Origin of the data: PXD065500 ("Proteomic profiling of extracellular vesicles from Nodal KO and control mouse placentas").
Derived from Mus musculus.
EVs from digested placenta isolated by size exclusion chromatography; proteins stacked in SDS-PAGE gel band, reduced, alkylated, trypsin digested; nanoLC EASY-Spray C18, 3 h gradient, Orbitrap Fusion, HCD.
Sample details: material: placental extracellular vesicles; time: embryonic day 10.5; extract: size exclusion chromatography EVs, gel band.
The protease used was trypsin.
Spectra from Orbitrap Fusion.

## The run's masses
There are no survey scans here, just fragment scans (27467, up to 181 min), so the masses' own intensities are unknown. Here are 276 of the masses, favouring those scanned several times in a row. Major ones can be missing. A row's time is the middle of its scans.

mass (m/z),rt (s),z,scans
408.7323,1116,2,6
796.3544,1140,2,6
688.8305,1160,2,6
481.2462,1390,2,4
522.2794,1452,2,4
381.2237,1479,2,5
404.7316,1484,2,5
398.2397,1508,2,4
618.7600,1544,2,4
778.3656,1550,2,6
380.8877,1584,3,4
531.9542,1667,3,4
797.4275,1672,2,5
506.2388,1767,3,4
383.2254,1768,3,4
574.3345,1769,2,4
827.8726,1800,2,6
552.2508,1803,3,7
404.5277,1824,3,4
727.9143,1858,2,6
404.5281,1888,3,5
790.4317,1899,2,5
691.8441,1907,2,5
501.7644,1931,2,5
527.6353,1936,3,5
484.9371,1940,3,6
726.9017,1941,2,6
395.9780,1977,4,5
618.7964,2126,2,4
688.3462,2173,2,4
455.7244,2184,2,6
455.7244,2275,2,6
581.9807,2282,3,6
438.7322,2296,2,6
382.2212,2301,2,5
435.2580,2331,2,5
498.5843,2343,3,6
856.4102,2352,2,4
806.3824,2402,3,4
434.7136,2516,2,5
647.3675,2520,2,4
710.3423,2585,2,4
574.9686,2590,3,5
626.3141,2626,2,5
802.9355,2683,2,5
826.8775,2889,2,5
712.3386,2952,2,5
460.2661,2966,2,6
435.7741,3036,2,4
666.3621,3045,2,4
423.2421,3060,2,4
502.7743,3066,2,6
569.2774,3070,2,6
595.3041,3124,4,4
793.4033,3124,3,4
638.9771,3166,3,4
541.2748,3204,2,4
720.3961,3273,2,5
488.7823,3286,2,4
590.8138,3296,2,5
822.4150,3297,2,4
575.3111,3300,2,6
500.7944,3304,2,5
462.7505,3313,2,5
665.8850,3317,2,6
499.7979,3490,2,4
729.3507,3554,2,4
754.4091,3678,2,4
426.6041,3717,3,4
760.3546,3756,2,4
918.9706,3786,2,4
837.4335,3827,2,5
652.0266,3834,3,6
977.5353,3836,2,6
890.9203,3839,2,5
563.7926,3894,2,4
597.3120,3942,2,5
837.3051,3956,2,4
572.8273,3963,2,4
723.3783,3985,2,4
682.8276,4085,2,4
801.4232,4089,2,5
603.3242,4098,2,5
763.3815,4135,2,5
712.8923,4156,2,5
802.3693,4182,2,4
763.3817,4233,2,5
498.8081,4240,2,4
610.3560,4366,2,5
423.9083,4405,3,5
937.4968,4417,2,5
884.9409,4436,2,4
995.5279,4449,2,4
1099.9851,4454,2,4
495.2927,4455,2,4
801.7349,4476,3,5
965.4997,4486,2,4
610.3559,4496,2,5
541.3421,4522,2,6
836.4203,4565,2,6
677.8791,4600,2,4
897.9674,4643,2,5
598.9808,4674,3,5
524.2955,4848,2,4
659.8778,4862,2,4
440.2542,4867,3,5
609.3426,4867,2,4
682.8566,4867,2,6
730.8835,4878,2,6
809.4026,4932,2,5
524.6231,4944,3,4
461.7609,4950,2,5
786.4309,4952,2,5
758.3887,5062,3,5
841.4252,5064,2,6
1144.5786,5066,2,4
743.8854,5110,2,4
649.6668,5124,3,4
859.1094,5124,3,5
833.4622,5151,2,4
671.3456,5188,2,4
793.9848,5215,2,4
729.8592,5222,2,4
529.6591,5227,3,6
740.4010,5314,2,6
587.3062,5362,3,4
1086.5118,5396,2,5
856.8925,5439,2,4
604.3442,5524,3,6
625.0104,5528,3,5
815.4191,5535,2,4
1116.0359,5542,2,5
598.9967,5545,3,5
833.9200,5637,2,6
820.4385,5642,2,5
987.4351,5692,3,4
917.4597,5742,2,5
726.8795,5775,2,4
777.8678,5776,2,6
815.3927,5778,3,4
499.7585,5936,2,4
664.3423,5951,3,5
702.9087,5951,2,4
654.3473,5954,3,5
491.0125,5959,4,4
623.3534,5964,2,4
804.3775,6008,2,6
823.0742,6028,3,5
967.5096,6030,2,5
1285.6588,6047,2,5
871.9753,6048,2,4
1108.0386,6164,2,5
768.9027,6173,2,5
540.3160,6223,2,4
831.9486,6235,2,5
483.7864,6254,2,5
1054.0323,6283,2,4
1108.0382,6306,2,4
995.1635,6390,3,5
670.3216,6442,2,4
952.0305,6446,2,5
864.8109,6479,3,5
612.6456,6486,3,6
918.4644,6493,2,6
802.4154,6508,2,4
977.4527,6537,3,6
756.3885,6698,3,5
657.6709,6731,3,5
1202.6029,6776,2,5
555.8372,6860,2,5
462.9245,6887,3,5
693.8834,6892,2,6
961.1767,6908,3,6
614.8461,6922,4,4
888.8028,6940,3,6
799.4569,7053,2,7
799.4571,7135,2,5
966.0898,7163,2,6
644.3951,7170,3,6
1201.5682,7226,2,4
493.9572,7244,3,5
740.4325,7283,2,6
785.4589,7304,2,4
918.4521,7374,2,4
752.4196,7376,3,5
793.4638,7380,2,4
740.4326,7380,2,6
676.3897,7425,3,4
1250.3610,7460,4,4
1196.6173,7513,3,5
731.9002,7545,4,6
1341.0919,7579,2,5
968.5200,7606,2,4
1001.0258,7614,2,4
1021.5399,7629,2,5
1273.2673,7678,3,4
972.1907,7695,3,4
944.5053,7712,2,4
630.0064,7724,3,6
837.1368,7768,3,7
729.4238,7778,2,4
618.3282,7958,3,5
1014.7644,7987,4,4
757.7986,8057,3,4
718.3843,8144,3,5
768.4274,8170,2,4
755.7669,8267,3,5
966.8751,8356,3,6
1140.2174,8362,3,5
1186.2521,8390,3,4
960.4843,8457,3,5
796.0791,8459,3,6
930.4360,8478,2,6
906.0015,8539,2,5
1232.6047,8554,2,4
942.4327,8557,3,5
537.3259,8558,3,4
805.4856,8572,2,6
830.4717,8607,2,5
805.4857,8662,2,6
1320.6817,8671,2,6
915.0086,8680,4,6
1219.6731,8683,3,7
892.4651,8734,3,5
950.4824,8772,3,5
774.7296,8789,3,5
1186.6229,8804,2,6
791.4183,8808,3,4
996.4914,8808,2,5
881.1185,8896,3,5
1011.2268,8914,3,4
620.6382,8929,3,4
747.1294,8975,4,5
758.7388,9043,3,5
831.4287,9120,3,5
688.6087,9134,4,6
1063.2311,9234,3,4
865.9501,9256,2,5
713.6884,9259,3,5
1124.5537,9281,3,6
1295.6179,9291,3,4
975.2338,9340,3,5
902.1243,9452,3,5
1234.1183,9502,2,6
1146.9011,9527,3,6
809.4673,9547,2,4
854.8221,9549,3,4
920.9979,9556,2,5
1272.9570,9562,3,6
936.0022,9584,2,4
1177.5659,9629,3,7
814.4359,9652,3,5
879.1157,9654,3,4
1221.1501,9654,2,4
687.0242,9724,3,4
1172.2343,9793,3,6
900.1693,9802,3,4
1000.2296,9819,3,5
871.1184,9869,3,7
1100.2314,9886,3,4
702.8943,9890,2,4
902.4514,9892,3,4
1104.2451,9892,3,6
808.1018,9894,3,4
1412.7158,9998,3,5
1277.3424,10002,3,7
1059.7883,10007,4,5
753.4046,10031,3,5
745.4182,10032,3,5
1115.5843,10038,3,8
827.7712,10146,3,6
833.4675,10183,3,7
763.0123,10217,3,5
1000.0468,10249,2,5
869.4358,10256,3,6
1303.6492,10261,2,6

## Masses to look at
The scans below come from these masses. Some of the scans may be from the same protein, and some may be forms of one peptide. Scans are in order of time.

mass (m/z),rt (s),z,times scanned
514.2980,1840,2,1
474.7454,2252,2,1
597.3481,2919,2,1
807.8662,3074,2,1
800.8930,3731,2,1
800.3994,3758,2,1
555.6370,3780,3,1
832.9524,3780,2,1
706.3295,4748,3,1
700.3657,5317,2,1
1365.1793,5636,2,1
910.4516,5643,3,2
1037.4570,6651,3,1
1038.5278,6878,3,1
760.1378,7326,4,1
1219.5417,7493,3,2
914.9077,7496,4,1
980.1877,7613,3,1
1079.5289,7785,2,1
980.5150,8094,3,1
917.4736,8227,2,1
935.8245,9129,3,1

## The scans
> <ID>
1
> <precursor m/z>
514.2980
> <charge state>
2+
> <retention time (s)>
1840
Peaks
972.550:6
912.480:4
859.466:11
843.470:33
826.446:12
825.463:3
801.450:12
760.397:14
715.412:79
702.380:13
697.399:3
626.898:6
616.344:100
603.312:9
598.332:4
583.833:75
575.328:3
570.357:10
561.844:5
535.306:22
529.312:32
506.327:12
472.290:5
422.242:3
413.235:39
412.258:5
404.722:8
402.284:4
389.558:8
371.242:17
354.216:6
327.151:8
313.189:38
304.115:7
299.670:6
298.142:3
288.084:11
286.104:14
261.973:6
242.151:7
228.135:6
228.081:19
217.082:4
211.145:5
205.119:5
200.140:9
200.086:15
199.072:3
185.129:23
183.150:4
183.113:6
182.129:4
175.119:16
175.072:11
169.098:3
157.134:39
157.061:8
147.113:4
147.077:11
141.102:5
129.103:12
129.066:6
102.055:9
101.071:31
Labelled peaks:
175.119,y1+
371.242,y3+
472.290,y4+
529.312,y5+
616.344,y6+
715.412,y7+
843.470,y8+
422.242,y8++
185.129,b2+
313.189,b3+
412.258,b4+
354.216,y3-NH3+
598.332,y6-H2O+
299.670,y6-H2O++
697.399,y7-H2O+
825.463,y8-H2O+
826.446,y8-NH3+
413.235,y8-H2O++
157.134,a2+
200.140,int QV-CO
228.135,int QV
242.151,int LQ
101.071,Q immonium
First choice: ALQVSGTPVR
Posterior probability: 99%
Source protein: Serine protease HTRA3 (Htra3, Q9D236)

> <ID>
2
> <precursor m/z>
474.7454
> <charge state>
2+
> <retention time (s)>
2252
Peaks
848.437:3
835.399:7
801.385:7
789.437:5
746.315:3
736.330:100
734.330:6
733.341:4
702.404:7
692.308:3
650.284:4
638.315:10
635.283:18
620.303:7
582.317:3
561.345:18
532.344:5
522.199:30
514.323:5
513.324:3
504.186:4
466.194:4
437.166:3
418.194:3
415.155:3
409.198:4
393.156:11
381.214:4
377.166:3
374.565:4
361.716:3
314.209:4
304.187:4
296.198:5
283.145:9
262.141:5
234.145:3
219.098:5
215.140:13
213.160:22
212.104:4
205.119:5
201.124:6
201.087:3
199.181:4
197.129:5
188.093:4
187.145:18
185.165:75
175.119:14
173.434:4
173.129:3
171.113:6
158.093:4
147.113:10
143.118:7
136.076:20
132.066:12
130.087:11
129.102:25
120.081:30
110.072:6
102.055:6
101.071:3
Labelled peaks:
175.119,y1+
393.156,y3+
522.199,y4+
635.283,y5+
736.330,y6+
835.399,y7+
213.160,b2+
314.209,b3+
158.093,y1-NH3+
504.186,y4-H2O+
409.198,y7-H2O++
296.198,b3-H2O+
185.165,a2+
173.129,int VT-CO
187.145,int TI-CO
197.129,int TI-H2O
201.124,int VT
215.140,int TI
102.055,E immonium
First choice: LVTIEC[+58.0055]GR
Posterior probability: 90%
Source protein: Protein kinase C iota type (Prkci, Q62074)

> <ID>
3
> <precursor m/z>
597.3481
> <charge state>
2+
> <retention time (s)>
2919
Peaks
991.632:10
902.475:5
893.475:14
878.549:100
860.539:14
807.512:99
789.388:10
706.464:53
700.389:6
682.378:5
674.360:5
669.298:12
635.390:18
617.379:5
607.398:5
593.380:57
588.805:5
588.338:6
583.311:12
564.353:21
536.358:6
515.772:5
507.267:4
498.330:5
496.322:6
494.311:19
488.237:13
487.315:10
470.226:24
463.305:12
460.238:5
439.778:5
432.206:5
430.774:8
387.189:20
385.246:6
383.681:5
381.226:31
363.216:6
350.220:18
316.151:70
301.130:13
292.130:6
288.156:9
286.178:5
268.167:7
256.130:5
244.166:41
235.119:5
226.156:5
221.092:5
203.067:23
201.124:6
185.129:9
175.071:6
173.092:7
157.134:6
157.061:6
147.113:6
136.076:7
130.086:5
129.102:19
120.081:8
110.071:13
Labelled peaks:
147.113,y1+
244.166,y2+
381.226,y3+
494.311,y4+
593.380,y5+
706.464,y6+
807.512,y7+
878.549,y8+
439.778,y8++
991.632,y9+
496.322,y9++
203.067,b2+
316.151,b3+
387.189,b4+
488.237,b5+
700.389,b7+
129.102,y1-H2O+
130.086,y1-NH3+
226.156,y2-H2O+
363.216,y3-H2O+
860.539,y8-H2O+
430.774,y8-H2O++
487.315,y9-H2O++
470.226,b5-H2O+
583.311,b6-H2O+
682.378,b7-H2O+
175.071,a2+
288.156,a3+
460.238,a5+
157.134,int IA-CO
173.092,int AT
185.129,int IA
235.119,int HP
268.167,int IAT-H2O
286.178,int IAT
350.220,int VIH
385.246,int ATIV
463.305,int IVIH
110.071,H immonium
First choice: SDIATIVIHPK
Posterior probability: 99%
Source protein: Serine protease HTRA3 (Htra3, Q9D236)
Further peaks fit a co-eluting peptide: YGALDLTNNGR (2+, m/z 597.30): b2+ 221.092, b3+ 292.130, y6+ 674.360, y7+ 789.388, y8+ 902.475

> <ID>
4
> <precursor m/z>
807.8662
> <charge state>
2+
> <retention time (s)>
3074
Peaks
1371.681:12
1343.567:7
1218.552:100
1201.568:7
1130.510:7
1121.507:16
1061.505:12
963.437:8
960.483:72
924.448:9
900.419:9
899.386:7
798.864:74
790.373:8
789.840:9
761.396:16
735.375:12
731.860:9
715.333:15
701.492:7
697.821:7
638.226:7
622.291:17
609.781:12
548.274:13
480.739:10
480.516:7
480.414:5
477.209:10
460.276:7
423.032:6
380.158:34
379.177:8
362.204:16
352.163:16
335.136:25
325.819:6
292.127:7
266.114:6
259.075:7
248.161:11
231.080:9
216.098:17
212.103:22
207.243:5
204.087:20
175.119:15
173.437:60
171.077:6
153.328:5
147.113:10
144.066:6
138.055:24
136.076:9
Labelled peaks:
147.113,y1+
248.161,y2+
362.204,y3+
622.291,y5+
735.375,y6+
960.483,y8+
480.739,y8++
1121.507,y9+
1218.552,y10+
609.781,y10++
715.333,y12++
266.114,b3-NH3+
379.177,b4-H2O+
380.158,b4-NH3+
477.209,b5-NH3+
638.226,b6-NH3+
798.864,precursor-H2O++
212.103,int PN
216.098,int NT
231.080,int PC[+58.0055]-CO
259.075,int PC[+58.0055]
First choice: QGPNPC[+58.0055]PQLC[+58.0055]VNTK
Posterior probability: 90%
Source protein: Thrombomodulin (Thbd, P15306)

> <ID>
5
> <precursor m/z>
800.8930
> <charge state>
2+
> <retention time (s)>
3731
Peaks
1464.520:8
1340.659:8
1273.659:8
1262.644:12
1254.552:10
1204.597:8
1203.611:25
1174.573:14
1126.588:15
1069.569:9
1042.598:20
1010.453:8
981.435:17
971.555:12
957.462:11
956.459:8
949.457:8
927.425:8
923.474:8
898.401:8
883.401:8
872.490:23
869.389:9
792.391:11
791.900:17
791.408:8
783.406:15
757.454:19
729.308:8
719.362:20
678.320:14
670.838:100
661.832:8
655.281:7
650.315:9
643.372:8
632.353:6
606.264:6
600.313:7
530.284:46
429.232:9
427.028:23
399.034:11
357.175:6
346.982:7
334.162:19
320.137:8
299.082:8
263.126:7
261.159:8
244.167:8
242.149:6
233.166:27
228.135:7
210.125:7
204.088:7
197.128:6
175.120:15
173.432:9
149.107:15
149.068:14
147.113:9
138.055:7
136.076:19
Labelled peaks:
175.120,y1+
757.454,y7+
872.490,y8+
971.555,y9+
1042.598,y10+
1203.611,y11+
1340.659,y12+
670.838,y12++
719.362,y13++
729.308,b6+
661.832,y12-H2O++
791.900,precursor-H2O++
792.391,precursor-NH3++
136.076,Y immonium
1204.597,y11+ 13C
First choice: YPHC[+58.0055]AVN[+0.9840]GLLVAER
Posterior probability: 90%
Source protein: ER membrane protein complex subunit 8 (Emc8, O70378)

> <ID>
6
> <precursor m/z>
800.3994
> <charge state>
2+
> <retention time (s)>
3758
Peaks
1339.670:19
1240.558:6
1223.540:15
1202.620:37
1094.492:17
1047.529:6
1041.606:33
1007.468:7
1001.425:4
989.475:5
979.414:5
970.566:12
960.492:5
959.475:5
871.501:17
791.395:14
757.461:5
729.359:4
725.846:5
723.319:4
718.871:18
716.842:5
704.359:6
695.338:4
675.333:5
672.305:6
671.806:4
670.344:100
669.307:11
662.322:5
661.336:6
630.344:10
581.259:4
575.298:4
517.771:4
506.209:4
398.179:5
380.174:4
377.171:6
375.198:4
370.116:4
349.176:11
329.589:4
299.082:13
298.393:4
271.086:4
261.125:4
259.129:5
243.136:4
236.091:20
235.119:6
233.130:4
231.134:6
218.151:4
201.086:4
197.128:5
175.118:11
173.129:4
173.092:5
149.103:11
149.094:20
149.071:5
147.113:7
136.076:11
Compared with scan 5, the neutral mass is about 0.99 Da lighter. The peaks in common include scan 5's y1+ and y7+. Moved by the same mass: scan 5's y8+ to 871.501, y9+ to 970.566, y10+ to 1041.606, y11+ to 1202.620, y12+ to 1339.670.
Labelled peaks:
175.118,y1+
375.198,y3+
757.461,y7+
871.501,y8+
970.566,y9+
1041.606,y10+
1202.620,y11+
1339.670,y12+
670.344,y12++
718.871,y13++
261.125,b2+
398.179,b3+
661.336,y12-H2O++
380.174,b3-H2O+
233.130,a2+
791.395,precursor-H2O++
173.092,int AE-CO
201.086,int AE
235.119,int PH
271.086,int HC[+58.0055]-CO
299.082,int HC[+58.0055]
370.116,int HC[+58.0055]A
136.076,Y immonium
First choice: YPHC[+58.0055]AVNGLLVAER
Posterior probability: 90%
Source protein: ER membrane protein complex subunit 8 (Emc8, O70378)

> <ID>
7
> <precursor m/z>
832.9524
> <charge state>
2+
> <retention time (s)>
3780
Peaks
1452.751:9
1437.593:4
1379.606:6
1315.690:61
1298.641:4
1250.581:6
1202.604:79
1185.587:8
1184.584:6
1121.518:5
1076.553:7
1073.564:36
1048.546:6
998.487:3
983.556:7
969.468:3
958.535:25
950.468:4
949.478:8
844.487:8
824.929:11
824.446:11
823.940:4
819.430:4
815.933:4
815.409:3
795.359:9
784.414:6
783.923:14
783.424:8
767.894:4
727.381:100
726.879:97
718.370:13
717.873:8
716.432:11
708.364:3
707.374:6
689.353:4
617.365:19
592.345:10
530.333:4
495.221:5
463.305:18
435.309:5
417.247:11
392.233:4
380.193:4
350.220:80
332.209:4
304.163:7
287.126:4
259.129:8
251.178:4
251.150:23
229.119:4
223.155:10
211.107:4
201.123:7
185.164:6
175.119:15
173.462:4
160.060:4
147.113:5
Labelled peaks:
175.119,y1+
304.163,y2+
417.247,y3+
530.333,y4+
617.365,y5+
716.432,y6+
844.487,y7+
958.535,y8+
1073.564,y9+
1202.604,y10+
1315.690,y11+
1452.751,y12+
726.879,y12++
783.424,y13++
350.220,b3+
463.305,b4+
592.345,b5+
707.374,b6+
949.478,b8+
1048.546,b9+
1185.587,y10-NH3+
717.873,y12-H2O++
718.370,y12-NH3++
332.209,b3-H2O+
185.164,a2+
435.309,a4+
824.446,precursor-NH3++
201.123,int SI
223.155,int LH-CO
251.150,int LH
380.193,int HLE
495.221,int HLED
727.381,y12++ 13C
783.923,y13++ 13C
784.414,y13++ 13C2
950.468,b8+ 13C
First choice: VLHLEDNQVSIIER
Posterior probability: 99%
Source protein: Slit homolog 3 protein (Slit3, Q9WVB4)

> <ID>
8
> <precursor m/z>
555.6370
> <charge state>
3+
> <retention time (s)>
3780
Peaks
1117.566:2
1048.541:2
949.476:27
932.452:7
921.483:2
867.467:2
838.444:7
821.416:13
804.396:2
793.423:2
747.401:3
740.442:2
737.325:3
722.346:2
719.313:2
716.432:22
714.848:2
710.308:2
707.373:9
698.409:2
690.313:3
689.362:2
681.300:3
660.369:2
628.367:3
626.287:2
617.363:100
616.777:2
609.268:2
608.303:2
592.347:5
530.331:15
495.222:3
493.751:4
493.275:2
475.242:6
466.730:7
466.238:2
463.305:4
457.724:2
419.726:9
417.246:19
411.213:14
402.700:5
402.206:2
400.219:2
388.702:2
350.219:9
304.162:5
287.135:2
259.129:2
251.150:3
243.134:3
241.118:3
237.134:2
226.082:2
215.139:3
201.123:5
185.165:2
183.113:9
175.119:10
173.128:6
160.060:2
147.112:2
The same neutral mass as scan 7, at another charge and at about the same time. Shared peaks include scan 7's b8+, b9+, y1+, y2+, y3+, y4+, y5+ and y6+.
Labelled peaks:
175.119,y1+
304.162,y2+
417.246,y3+
530.331,y4+
617.363,y5+
716.432,y6+
350.219,b3+
463.305,b4+
592.347,b5+
707.373,b6+
821.416,b7+
411.213,b7++
949.476,b8+
475.242,b8++
1048.541,b9+
287.135,y2-NH3+
400.219,y3-NH3+
689.362,b6-H2O+
804.396,b7-NH3+
402.206,b7-H2O++
402.700,b7-NH3++
932.452,b8-NH3+
466.238,b8-H2O++
466.730,b8-NH3++
1117.566,b10-H2O+
185.165,a2+
793.423,a7+
921.483,a8+
173.128,int SI-CO
183.113,int SI-H2O
201.123,int SI
215.139,int LE-CO
243.134,int LE
251.150,int LH
493.275,int LHLE
495.222,int HLED
First choice: VLHLEDNQVSIIER
Posterior probability: 99%
Source protein: Slit homolog 3 protein (Slit3, Q9WVB4)

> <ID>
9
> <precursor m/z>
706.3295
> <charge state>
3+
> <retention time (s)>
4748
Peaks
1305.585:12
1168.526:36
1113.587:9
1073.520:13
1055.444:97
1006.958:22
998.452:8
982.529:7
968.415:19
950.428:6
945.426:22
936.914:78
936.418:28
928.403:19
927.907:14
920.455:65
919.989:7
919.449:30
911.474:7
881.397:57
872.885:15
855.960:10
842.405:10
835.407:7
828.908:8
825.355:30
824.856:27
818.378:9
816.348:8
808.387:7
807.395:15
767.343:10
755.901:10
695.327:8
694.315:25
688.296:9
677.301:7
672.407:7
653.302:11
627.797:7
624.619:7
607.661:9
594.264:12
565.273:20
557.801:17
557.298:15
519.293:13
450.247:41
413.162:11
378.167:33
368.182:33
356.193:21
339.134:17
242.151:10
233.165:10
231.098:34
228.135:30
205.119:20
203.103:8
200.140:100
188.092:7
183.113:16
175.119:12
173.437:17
Labelled peaks:
175.119,y1+
450.247,y4+
565.273,y5+
694.315,y6+
807.395,y7+
968.415,y8+
1055.444,y9+
1168.526,y10+
1305.585,y11+
653.302,y11++
767.343,y13++
824.856,y14++
881.397,y15++
945.426,y16++
228.135,b2+
356.193,b3+
816.348,y14-NH3++
872.885,y15-NH3++
936.418,y16-H2O++
936.914,y16-NH3++
200.140,a2+
242.151,int LQ
695.327,y6+ 13C
808.387,y7+ 13C
825.355,y14++ 13C
First choice: NLQLDNNHISC[+58.0055]IEDGAFR
Posterior probability: 90%
Source protein: Slit homolog 3 protein (Slit3, Q9WVB4)

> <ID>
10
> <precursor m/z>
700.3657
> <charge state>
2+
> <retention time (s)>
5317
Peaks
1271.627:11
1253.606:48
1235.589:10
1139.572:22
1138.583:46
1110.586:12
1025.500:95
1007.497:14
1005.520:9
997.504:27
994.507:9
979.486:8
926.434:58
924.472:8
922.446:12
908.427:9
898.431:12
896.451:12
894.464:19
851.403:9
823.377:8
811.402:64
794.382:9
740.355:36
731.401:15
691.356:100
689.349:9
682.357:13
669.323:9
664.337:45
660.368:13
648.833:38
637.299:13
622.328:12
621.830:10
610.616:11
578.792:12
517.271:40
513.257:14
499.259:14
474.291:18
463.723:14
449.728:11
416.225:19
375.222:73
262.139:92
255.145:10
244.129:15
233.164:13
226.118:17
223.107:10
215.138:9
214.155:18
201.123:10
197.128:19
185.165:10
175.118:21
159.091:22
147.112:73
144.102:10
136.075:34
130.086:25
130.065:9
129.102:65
Labelled peaks:
175.118,y1+
894.464,y8+
1271.627,y11+
1138.583,b10+
1253.606,y11-H2O+
214.155,a2+
1110.586,a10+
691.356,precursor-H2O++
136.075,Y immonium
1139.572,b10+ 13C
First choice: QLYTVIAEYGSR
Posterior probability: 55%
Lower-ranked matches: KFRSSTSSSLGDK (20%)
Source protein: SUN domain-containing protein 3 (Sun3, Q5SS91), if the peptide is right

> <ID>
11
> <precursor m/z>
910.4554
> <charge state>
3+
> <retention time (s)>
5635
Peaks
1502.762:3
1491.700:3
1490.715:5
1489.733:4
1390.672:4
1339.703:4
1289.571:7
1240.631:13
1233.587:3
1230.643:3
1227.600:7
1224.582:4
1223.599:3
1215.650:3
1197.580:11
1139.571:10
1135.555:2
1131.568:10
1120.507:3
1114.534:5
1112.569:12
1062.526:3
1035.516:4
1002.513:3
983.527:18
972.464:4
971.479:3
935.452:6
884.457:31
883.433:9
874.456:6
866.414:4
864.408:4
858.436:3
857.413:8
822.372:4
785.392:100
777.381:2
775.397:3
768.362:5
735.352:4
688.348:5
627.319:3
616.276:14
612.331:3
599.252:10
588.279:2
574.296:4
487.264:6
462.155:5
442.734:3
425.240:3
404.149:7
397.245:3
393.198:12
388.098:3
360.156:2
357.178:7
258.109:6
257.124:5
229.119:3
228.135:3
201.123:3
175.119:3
Labelled peaks:
175.119,y1+
487.264,y4+
574.296,y5+
785.392,y7+
393.198,y7++
884.457,y8+
442.734,y8++
983.527,y9+
1112.569,y10+
1240.631,y11+
1339.703,y12+
1502.762,y13+
257.124,b3+
616.276,b6+
883.433,b9+
1227.600,b13+
1390.672,b14+
1489.733,b15+
768.362,y7-NH3+
1223.599,y11-NH3+
599.252,b6-NH3+
866.414,b9-NH3+
588.279,a6+
201.123,int EV-CO
228.135,int VQ
229.119,int EV
258.109,int QE
357.178,int VQE
360.156,int PDF
425.240,int EVVP
627.319,int PDFPAV
1224.582,y11-NH3+ 13C
1490.715,b15+ 13C
1491.700,b15+ 13C2
First choice: AANPDFPAVSSGIYVQEVVPNSPSQR
Posterior probability: 99%
Source protein: Serine protease HTRA3 (Htra3, Q9D236)

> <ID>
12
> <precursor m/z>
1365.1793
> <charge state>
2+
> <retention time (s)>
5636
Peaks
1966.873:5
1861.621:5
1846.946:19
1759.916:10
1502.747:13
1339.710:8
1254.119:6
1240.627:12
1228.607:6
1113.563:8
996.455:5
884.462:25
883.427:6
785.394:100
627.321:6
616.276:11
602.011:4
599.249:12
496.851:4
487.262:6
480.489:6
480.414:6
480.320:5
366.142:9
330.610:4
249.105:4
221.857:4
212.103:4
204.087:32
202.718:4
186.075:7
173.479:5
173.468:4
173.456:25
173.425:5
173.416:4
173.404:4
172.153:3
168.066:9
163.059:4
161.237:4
Same neutral mass as scan 11, at another charge and at about the same time. Recurring here: scan 11's b6+, b9+, y4+, y7+, y8+, y11+, y12+ and y13+.
Labelled peaks:
487.262,y4+
785.394,y7+
884.462,y8+
1240.627,y11+
1339.710,y12+
1502.747,y13+
1759.916,y16+
1846.946,y17+
616.276,b6+
883.427,b9+
1228.607,y23-NH3++
599.249,b6-NH3+
212.103,int NP
627.321,int PDFPAV
First choice: AANPDFPAVSSGIYVQEVVPNSPSQR
Posterior probability: 90%
Source protein: Serine protease HTRA3 (Htra3, Q9D236)

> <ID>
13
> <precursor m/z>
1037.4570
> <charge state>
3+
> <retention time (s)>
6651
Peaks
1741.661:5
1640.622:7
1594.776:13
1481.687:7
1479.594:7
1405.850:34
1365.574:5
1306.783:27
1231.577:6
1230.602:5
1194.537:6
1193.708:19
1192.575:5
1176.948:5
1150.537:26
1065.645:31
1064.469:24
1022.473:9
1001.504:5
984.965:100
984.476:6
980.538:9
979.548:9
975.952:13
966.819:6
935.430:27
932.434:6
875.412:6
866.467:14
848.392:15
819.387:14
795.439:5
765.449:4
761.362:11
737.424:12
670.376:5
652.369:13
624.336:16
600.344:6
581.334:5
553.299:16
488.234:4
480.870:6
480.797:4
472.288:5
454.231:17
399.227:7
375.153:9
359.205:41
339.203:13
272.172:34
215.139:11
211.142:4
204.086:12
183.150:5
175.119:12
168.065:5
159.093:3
Labelled peaks:
175.119,y1+
272.172,y2+
359.205,y3+
472.288,y4+
600.344,y5+
761.362,y6+
848.392,y7+
935.430,y8+
1064.469,y9+
1479.594,y13+
1640.622,y14+
1741.661,y15+
581.334,b5+
866.467,b8+
979.548,b9+
215.139,a2+
339.203,int PIQ
454.231,int PIQD
553.299,int PIQDV
624.336,int PIQDVA
980.538,b9+ 13C
First choice: EIPIQDVAIQDFTC[+58.0055]DGNEESSC[+58.0055]QLSPR
Posterior probability: 90%
Source protein: Slit homolog 3 protein (Slit3, Q9WVB4)
Further peaks fit a co-eluting peptide: AVEVATVVIQPTALQLAVPR (2+, m/z 1038.12): b4+ 399.227, b7+ 670.376, y10+ 1065.645, y11+ 1193.708, y12+ 1306.783, y13+ 1405.850

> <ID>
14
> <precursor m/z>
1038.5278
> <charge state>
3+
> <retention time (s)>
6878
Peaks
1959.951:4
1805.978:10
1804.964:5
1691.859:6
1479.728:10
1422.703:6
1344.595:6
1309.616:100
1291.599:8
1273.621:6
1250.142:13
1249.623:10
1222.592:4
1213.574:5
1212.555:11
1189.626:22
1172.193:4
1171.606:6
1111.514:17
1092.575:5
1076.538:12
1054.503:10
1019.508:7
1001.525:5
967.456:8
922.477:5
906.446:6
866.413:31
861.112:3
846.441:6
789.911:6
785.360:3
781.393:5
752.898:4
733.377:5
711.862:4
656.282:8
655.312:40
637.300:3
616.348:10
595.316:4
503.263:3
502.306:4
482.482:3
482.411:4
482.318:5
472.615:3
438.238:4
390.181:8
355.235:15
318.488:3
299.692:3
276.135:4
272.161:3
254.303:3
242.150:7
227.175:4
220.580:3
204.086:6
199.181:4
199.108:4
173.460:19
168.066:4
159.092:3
Labelled peaks:
438.238,y3+
656.282,y5+
866.413,y7+
967.456,y8+
1054.503,y9+
1111.514,y10+
1212.555,y11+
1309.616,y12+
655.312,y12++
1422.703,y13+
711.862,y13++
1479.728,y14+
1249.623,y23++
227.175,b2+
355.235,b3+
502.306,b4+
616.348,b5+
1691.859,b15+
846.441,b15++
1804.964,b16+
1291.599,y12-H2O+
1092.575,b10-H2O+
752.898,b13-NH3++
199.181,a2+
199.108,int PT
242.150,int IQ
272.161,int TLG
276.135,int QF
390.181,int QFN
503.263,int IQFN
1213.574,y11+ 13C
1250.142,y23++ 13C
1805.978,b16+ 13C
First choice: IIQFNPGPDKYFTLGLPTGSTPLGC[+58.0055]YQK
Posterior probability: 90%
Source protein: Glucosamine-6-phosphate deaminase 1 (Gnpda1, O88958)

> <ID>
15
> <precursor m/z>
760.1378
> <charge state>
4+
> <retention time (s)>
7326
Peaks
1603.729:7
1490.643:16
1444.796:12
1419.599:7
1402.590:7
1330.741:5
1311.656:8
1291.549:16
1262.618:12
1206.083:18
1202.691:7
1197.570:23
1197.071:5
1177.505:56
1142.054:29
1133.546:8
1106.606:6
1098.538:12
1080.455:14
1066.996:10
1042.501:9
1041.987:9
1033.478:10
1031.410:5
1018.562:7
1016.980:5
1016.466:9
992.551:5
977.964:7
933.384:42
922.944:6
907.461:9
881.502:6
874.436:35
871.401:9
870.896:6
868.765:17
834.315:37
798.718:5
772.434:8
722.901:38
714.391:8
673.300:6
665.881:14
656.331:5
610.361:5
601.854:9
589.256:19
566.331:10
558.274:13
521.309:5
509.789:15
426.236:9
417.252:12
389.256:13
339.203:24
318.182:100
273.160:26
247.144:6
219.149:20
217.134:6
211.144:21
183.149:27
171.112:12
Labelled peaks:
558.274,y4+
673.300,y5+
834.315,y6+
933.384,y7+
1080.455,y8+
1177.505,y9+
589.256,y9++
1291.549,y10+
1419.599,y11+
1490.643,y12+
1603.729,y13+
870.896,y14++
977.964,y16++
1041.987,y17++
1098.538,y18++
1142.054,y19++
1206.083,y20++
1262.618,y21++
874.436,y22+++
907.461,y23+++
171.112,b2+
318.182,b3+
417.252,b4+
1402.590,y11-NH3+
1033.478,y17-NH3++
1133.546,y19-NH3++
1197.071,y20-H2O++
1197.570,y20-NH3++
389.256,a4+
183.149,int PL-CO
211.144,int PL
219.149,int FV-CO
247.144,int FV
339.203,int PLQ
426.236,int PLQS
871.401,y14++ 13C
1042.501,y17++ 13C
First choice: GLFVPLQSIQTLHLAQNPFVC[+58.0055]DC[+58.0055]HLK
Posterior probability: 90%
Source protein: Slit homolog 3 protein (Slit3, Q9WVB4)

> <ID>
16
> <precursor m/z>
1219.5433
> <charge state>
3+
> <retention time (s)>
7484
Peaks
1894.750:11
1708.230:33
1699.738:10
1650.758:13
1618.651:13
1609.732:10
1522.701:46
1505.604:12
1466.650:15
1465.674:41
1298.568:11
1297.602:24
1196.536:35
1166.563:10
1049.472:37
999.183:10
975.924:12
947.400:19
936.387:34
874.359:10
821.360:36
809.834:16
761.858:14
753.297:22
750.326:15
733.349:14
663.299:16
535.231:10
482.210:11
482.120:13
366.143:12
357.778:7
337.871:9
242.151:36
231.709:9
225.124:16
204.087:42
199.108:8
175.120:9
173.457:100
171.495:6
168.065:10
Labelled peaks:
175.120,y1+
535.231,y4+
663.299,y5+
750.326,y6+
821.360,y7+
936.387,y8+
1049.472,y9+
1196.536,y10+
1297.602,y11+
1465.674,y13+
733.349,y13++
1522.701,y14+
761.858,y14++
1650.758,y15+
1708.230,y30++
242.151,b2+
1699.738,y30-NH3++
225.124,b2-NH3+
199.108,int PT
First choice: LQPTGSQC[+58.0055]VEHEC[+58.0055]FALFQGPATFLDASQAC[+58.0055]QR
Posterior probability: 90%
Source protein: Thrombomodulin (Thbd, P15306)

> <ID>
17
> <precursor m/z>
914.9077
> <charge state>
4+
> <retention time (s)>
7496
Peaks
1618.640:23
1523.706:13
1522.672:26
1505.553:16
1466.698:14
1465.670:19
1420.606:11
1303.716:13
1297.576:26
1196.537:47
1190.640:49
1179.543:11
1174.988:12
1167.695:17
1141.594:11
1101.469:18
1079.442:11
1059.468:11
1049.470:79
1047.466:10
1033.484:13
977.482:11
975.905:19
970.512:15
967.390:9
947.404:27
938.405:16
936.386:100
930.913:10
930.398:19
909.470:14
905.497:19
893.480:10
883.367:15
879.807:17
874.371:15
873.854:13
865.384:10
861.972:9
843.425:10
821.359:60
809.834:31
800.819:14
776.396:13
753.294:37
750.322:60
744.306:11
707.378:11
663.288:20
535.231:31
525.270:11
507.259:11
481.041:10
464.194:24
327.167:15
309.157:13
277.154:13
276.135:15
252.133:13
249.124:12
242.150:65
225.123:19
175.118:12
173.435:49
The same neutral mass as scan 16, at another charge and at about the same time. Shared peaks include that scan's y6+, y7+, y8+, y9+, y10+, y11+, y13+ and y14+.
Labelled peaks:
175.118,y1+
464.194,y3+
535.231,y4+
663.288,y5+
750.322,y6+
821.359,y7+
936.386,y8+
1049.470,y9+
1196.537,y10+
1297.576,y11+
1465.670,y13+
1522.672,y14+
242.150,b2+
1101.469,b10+
873.854,b15++
930.398,b16++
225.123,b2-NH3+
1059.468,b18-NH3++
249.124,int TF
276.135,int FQ
309.157,int QPT-H2O
327.167,int QPT
930.913,b16++ 13C
First choice: LQPTGSQC[+58.0055]VEHEC[+58.0055]FALFQGPATFLDASQAC[+58.0055]QR
Posterior probability: 90%
Source protein: Thrombomodulin (Thbd, P15306)

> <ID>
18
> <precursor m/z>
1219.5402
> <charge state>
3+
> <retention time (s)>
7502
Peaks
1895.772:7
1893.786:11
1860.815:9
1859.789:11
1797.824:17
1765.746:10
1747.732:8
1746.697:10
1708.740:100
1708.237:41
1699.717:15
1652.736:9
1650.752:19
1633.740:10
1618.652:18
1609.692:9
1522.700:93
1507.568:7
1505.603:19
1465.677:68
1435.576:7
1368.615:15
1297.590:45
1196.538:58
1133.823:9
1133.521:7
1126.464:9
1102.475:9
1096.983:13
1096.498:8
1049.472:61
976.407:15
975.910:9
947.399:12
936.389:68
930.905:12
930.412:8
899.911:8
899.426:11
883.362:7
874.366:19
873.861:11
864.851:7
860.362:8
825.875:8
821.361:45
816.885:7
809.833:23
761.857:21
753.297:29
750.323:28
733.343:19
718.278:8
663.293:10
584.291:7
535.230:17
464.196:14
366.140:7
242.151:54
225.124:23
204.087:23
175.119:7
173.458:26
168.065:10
The same neutral mass as scan 17, at another charge and at about the same time. The peaks in common include that scan's y6+, y7+, y8+, y9+, y10+, y11+, y13+ and y14+.
Labelled peaks:
175.119,y1+
464.196,y3+
535.230,y4+
663.293,y5+
750.323,y6+
821.361,y7+
936.389,y8+
1049.472,y9+
1196.538,y10+
1297.590,y11+
1368.615,y12+
1465.677,y13+
733.343,y13++
1522.700,y14+
761.857,y14++
1650.752,y15+
825.875,y15++
1797.824,y16+
899.426,y16++
1708.237,y30++
242.151,b2+
1746.697,b15+
873.861,b15++
1859.789,b16+
930.412,b16++
1633.740,y15-NH3+
816.885,y15-H2O++
1699.717,y30-NH3++
225.124,b2-NH3+
864.851,b15-H2O++
874.366,b15++ 13C
930.905,b16++ 13C
1708.740,y30++ 13C
1860.815,b16+ 13C
First choice: LQPTGSQC[+58.0055]VEHEC[+58.0055]FALFQGPATFLDASQAC[+58.0055]QR
Posterior probability: 90%
Source protein: Thrombomodulin (Thbd, P15306)

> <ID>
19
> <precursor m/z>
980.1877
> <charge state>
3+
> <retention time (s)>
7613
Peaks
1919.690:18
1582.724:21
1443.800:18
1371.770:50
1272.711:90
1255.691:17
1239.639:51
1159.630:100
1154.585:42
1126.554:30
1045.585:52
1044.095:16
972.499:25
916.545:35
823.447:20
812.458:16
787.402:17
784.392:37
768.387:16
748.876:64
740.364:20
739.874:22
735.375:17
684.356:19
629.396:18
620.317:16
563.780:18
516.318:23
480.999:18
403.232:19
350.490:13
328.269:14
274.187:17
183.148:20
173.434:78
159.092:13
Labelled peaks:
274.187,y2+
403.232,y3+
516.318,y4+
629.396,y5+
916.545,y8+
1045.585,y9+
1159.630,y10+
1272.711,y11+
1371.770,y12+
823.447,b8+
1126.554,b11+
563.780,b11++
1239.639,b12+
620.317,b12++
684.356,b13++
748.876,b14++
784.392,b15++
1255.691,y11-NH3+
739.874,b14-H2O++
740.364,b14-NH3++
First choice: VNGRPLADSSELQEAVLNESSLLLEVR
Posterior probability: 99%
Source protein: Serine protease HTRA3 (Htra3, Q9D236)

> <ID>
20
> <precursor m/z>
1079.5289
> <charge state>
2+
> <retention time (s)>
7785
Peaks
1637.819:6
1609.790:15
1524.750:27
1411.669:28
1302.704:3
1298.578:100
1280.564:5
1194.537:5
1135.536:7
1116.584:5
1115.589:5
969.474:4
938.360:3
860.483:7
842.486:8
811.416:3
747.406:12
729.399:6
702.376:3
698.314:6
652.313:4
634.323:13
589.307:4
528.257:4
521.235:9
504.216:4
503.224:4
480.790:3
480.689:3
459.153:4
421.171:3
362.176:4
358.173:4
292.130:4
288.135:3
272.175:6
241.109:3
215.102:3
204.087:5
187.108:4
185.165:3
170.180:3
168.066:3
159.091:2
Labelled peaks:
698.314,y6+
811.416,y7+
969.474,y9+
1298.578,y12+
1411.669,y13+
1524.750,y14+
1637.819,y15+
358.173,b4+
521.235,b5+
634.323,b6+
747.406,b7+
860.483,b8+
1280.564,y12-H2O+
503.224,b5-H2O+
504.216,b5-NH3+
729.399,b7-H2O+
842.486,b8-H2O+
187.108,int SV
292.130,int QY
First choice: TGAQYILLPC[+58.0055]ASALC[+58.0055]GFSVK
Posterior probability: 90%
Source protein: Protein FAM234A (Fam234a, Q8C0Z1)

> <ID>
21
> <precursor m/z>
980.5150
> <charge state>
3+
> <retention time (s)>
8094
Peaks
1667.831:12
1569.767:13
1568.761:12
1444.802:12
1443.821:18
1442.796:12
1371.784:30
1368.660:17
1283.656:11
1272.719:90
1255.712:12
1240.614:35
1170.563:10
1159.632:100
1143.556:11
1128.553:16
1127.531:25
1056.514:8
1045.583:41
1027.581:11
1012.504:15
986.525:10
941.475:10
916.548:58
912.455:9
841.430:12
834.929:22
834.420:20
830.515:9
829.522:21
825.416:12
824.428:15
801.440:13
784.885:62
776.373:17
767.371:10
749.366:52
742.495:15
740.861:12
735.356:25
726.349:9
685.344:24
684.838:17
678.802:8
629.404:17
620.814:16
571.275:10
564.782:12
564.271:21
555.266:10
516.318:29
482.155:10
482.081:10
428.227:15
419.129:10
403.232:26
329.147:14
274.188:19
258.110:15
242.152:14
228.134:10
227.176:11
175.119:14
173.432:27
Against scan 19, the neutral mass is about 0.98 Da heavier. The peaks in common include scan 19's y3+, y4+, y5+, y8+, y9+, y10+, y11+ and y12+. Shifted by that mass, divided by the ion's charge: that scan's b8+ to 824.428, b11+ to 1127.531, b11++ to 564.271, b12+ to 1240.614, b12++ to 620.814.
Labelled peaks:
175.119,y1+
274.188,y2+
403.232,y3+
516.318,y4+
629.404,y5+
742.495,y6+
829.522,y7+
916.548,y8+
1045.583,y9+
1159.632,y10+
1272.719,y11+
1371.784,y12+
428.227,b4+
824.428,b8+
1127.531,b11+
564.271,b11++
1240.614,b12+
620.814,b12++
684.838,b13++
749.366,b14++
1568.761,b15+
784.885,b15++
1667.831,b16+
834.420,b16++
1012.504,b19++
1027.581,y9-H2O+
555.266,b11-H2O++
740.861,b14-NH3++
776.373,b15-NH3++
825.416,b16-H2O++
227.176,int LL
228.134,int LN
242.152,int LQ
258.110,int QE
329.147,int QEA
571.275,int PLADSS
564.782,b11++ 13C
685.344,b13++ 13C
830.515,y7+ 13C
834.929,b16++ 13C
1569.767,b15+ 13C
First choice: VN[Deamidated]GRPLADSSELQEAVLNESSLLLEVR
Posterior probability: 95%
Source protein: Serine protease HTRA3 (Htra3, Q9D236)

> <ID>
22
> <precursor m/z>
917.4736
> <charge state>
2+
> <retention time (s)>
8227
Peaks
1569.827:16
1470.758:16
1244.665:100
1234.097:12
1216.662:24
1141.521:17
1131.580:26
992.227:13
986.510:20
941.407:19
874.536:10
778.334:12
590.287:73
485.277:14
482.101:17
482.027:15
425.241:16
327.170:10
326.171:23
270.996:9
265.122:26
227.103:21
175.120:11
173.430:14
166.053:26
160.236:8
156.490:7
Labelled peaks:
166.053,y1+
265.122,y2+
590.287,y5+
1131.580,b10+
1244.665,b11+
1470.758,b13+
1569.827,b14+
1216.662,a11+
227.103,int PE
326.171,int PEV
425.241,int PEVV
327.170,int PEV 13C
First choice: RGNDDLLFSIIPEVVM[Oxidation]
Posterior probability: 90%
Source protein: Serine protease HTRA3 (Htra3, Q9D236)

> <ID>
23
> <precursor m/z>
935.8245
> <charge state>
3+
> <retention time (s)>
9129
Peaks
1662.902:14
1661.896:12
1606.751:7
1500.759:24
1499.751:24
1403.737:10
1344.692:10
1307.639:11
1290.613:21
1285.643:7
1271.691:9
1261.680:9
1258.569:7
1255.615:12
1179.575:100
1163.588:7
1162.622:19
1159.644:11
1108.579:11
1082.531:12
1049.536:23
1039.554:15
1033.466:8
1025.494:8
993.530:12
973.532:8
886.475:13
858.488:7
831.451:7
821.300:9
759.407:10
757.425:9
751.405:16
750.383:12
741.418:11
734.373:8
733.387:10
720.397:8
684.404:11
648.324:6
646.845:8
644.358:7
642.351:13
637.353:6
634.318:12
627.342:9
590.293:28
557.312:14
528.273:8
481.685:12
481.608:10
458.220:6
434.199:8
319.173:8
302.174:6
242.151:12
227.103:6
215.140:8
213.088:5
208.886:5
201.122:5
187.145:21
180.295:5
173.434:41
Labelled peaks:
637.353,y5+
319.173,y5++
751.405,y6+
1025.494,y8+
1082.531,y9+
1179.575,y10+
590.293,y10++
1307.639,y11+
1606.751,y14+
215.140,b2+
302.174,b3+
759.407,b8+
858.488,b9+
973.532,b10+
733.387,y6-H2O+
734.373,y6-NH3+
1290.613,y11-NH3+
1403.737,y12-NH3+
458.220,b5-H2O+
642.351,b7-H2O+
741.418,b8-H2O+
187.145,a2+
201.122,int IS
242.151,int IQ
First choice: TISSSLAVVDLIDAIQPGC[+58.0055]INYDLVK
Posterior probability: 90%
Source protein: Plastin-3 (Pls3, Q99K51)

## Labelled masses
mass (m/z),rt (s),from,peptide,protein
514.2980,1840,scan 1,ALQVSGTPVR,Htra3
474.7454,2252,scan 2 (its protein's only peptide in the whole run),LVTIEC[+58.0055]GR,Prkci (rests on one peptide)
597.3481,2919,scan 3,SDIATIVIHPK,Htra3
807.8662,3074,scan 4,QGPNPC[+58.0055]PQLC[+58.0055]VNTK,Thbd
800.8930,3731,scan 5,YPHC[+58.0055]AVN[+0.9840]GLLVAER,Emc8
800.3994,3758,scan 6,YPHC[+58.0055]AVNGLLVAER,Emc8
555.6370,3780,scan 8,VLHLEDNQVSIIER,Slit3
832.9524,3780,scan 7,VLHLEDNQVSIIER,Slit3
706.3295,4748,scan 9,NLQLDNNHISC[+58.0055]IEDGAFR,Slit3
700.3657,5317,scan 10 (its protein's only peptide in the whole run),QLYTVIAEYGSR (uncertain),"Sun3, if the peptide is right (rests on one peptide)"
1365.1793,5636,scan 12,AANPDFPAVSSGIYVQEVVPNSPSQR,Htra3
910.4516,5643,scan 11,AANPDFPAVSSGIYVQEVVPNSPSQR,Htra3
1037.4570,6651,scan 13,EIPIQDVAIQDFTC[+58.0055]DGNEESSC[+58.0055]QLSPR,Slit3
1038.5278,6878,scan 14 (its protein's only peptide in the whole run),IIQFNPGPDKYFTLGLPTGSTPLGC[+58.0055]YQK,Gnpda1 (rests on one peptide)
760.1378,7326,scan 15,GLFVPLQSIQTLHLAQNPFVC[+58.0055]DC[+58.0055]HLK,Slit3
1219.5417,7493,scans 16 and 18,LQPTGSQC[+58.0055]VEHEC[+58.0055]FALFQGPATFLDASQAC[+58.0055]QR,Thbd
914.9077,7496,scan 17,LQPTGSQC[+58.0055]VEHEC[+58.0055]FALFQGPATFLDASQAC[+58.0055]QR,Thbd
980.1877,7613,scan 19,VNGRPLADSSELQEAVLNESSLLLEVR,Htra3
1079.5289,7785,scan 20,TGAQYILLPC[+58.0055]ASALC[+58.0055]GFSVK,Fam234a
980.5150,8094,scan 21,VN[Deamidated]GRPLADSSELQEAVLNESSLLLEVR,Htra3
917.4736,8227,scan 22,RGNDDLLFSIIPEVVM[Oxidation],Htra3
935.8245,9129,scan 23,TISSSLAVVDLIDAIQPGC[+58.0055]INYDLVK,Pls3

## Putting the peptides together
- Scans 1, 3, 11, 12, 19, 21 and 22: 5 peptides of Serine protease HTRA3 (Htra3, Q9D236). These scans cover residues 116-125, 232-242, 380-405 and 417-459 of its 459 residues.
- Scans 4, 16, 17 and 18: 2 peptides of Thrombomodulin (Thbd, P15306). These scans cover residues 23-54 and 330-343 of its 577 residues.
- Scans 7, 8, 9, 13 and 15: 4 peptides of Slit homolog 3 protein (Slit3, Q9WVB4). These scans cover residues 89-102, 161-178, 421-446 and 698-724 of its 1523 residues.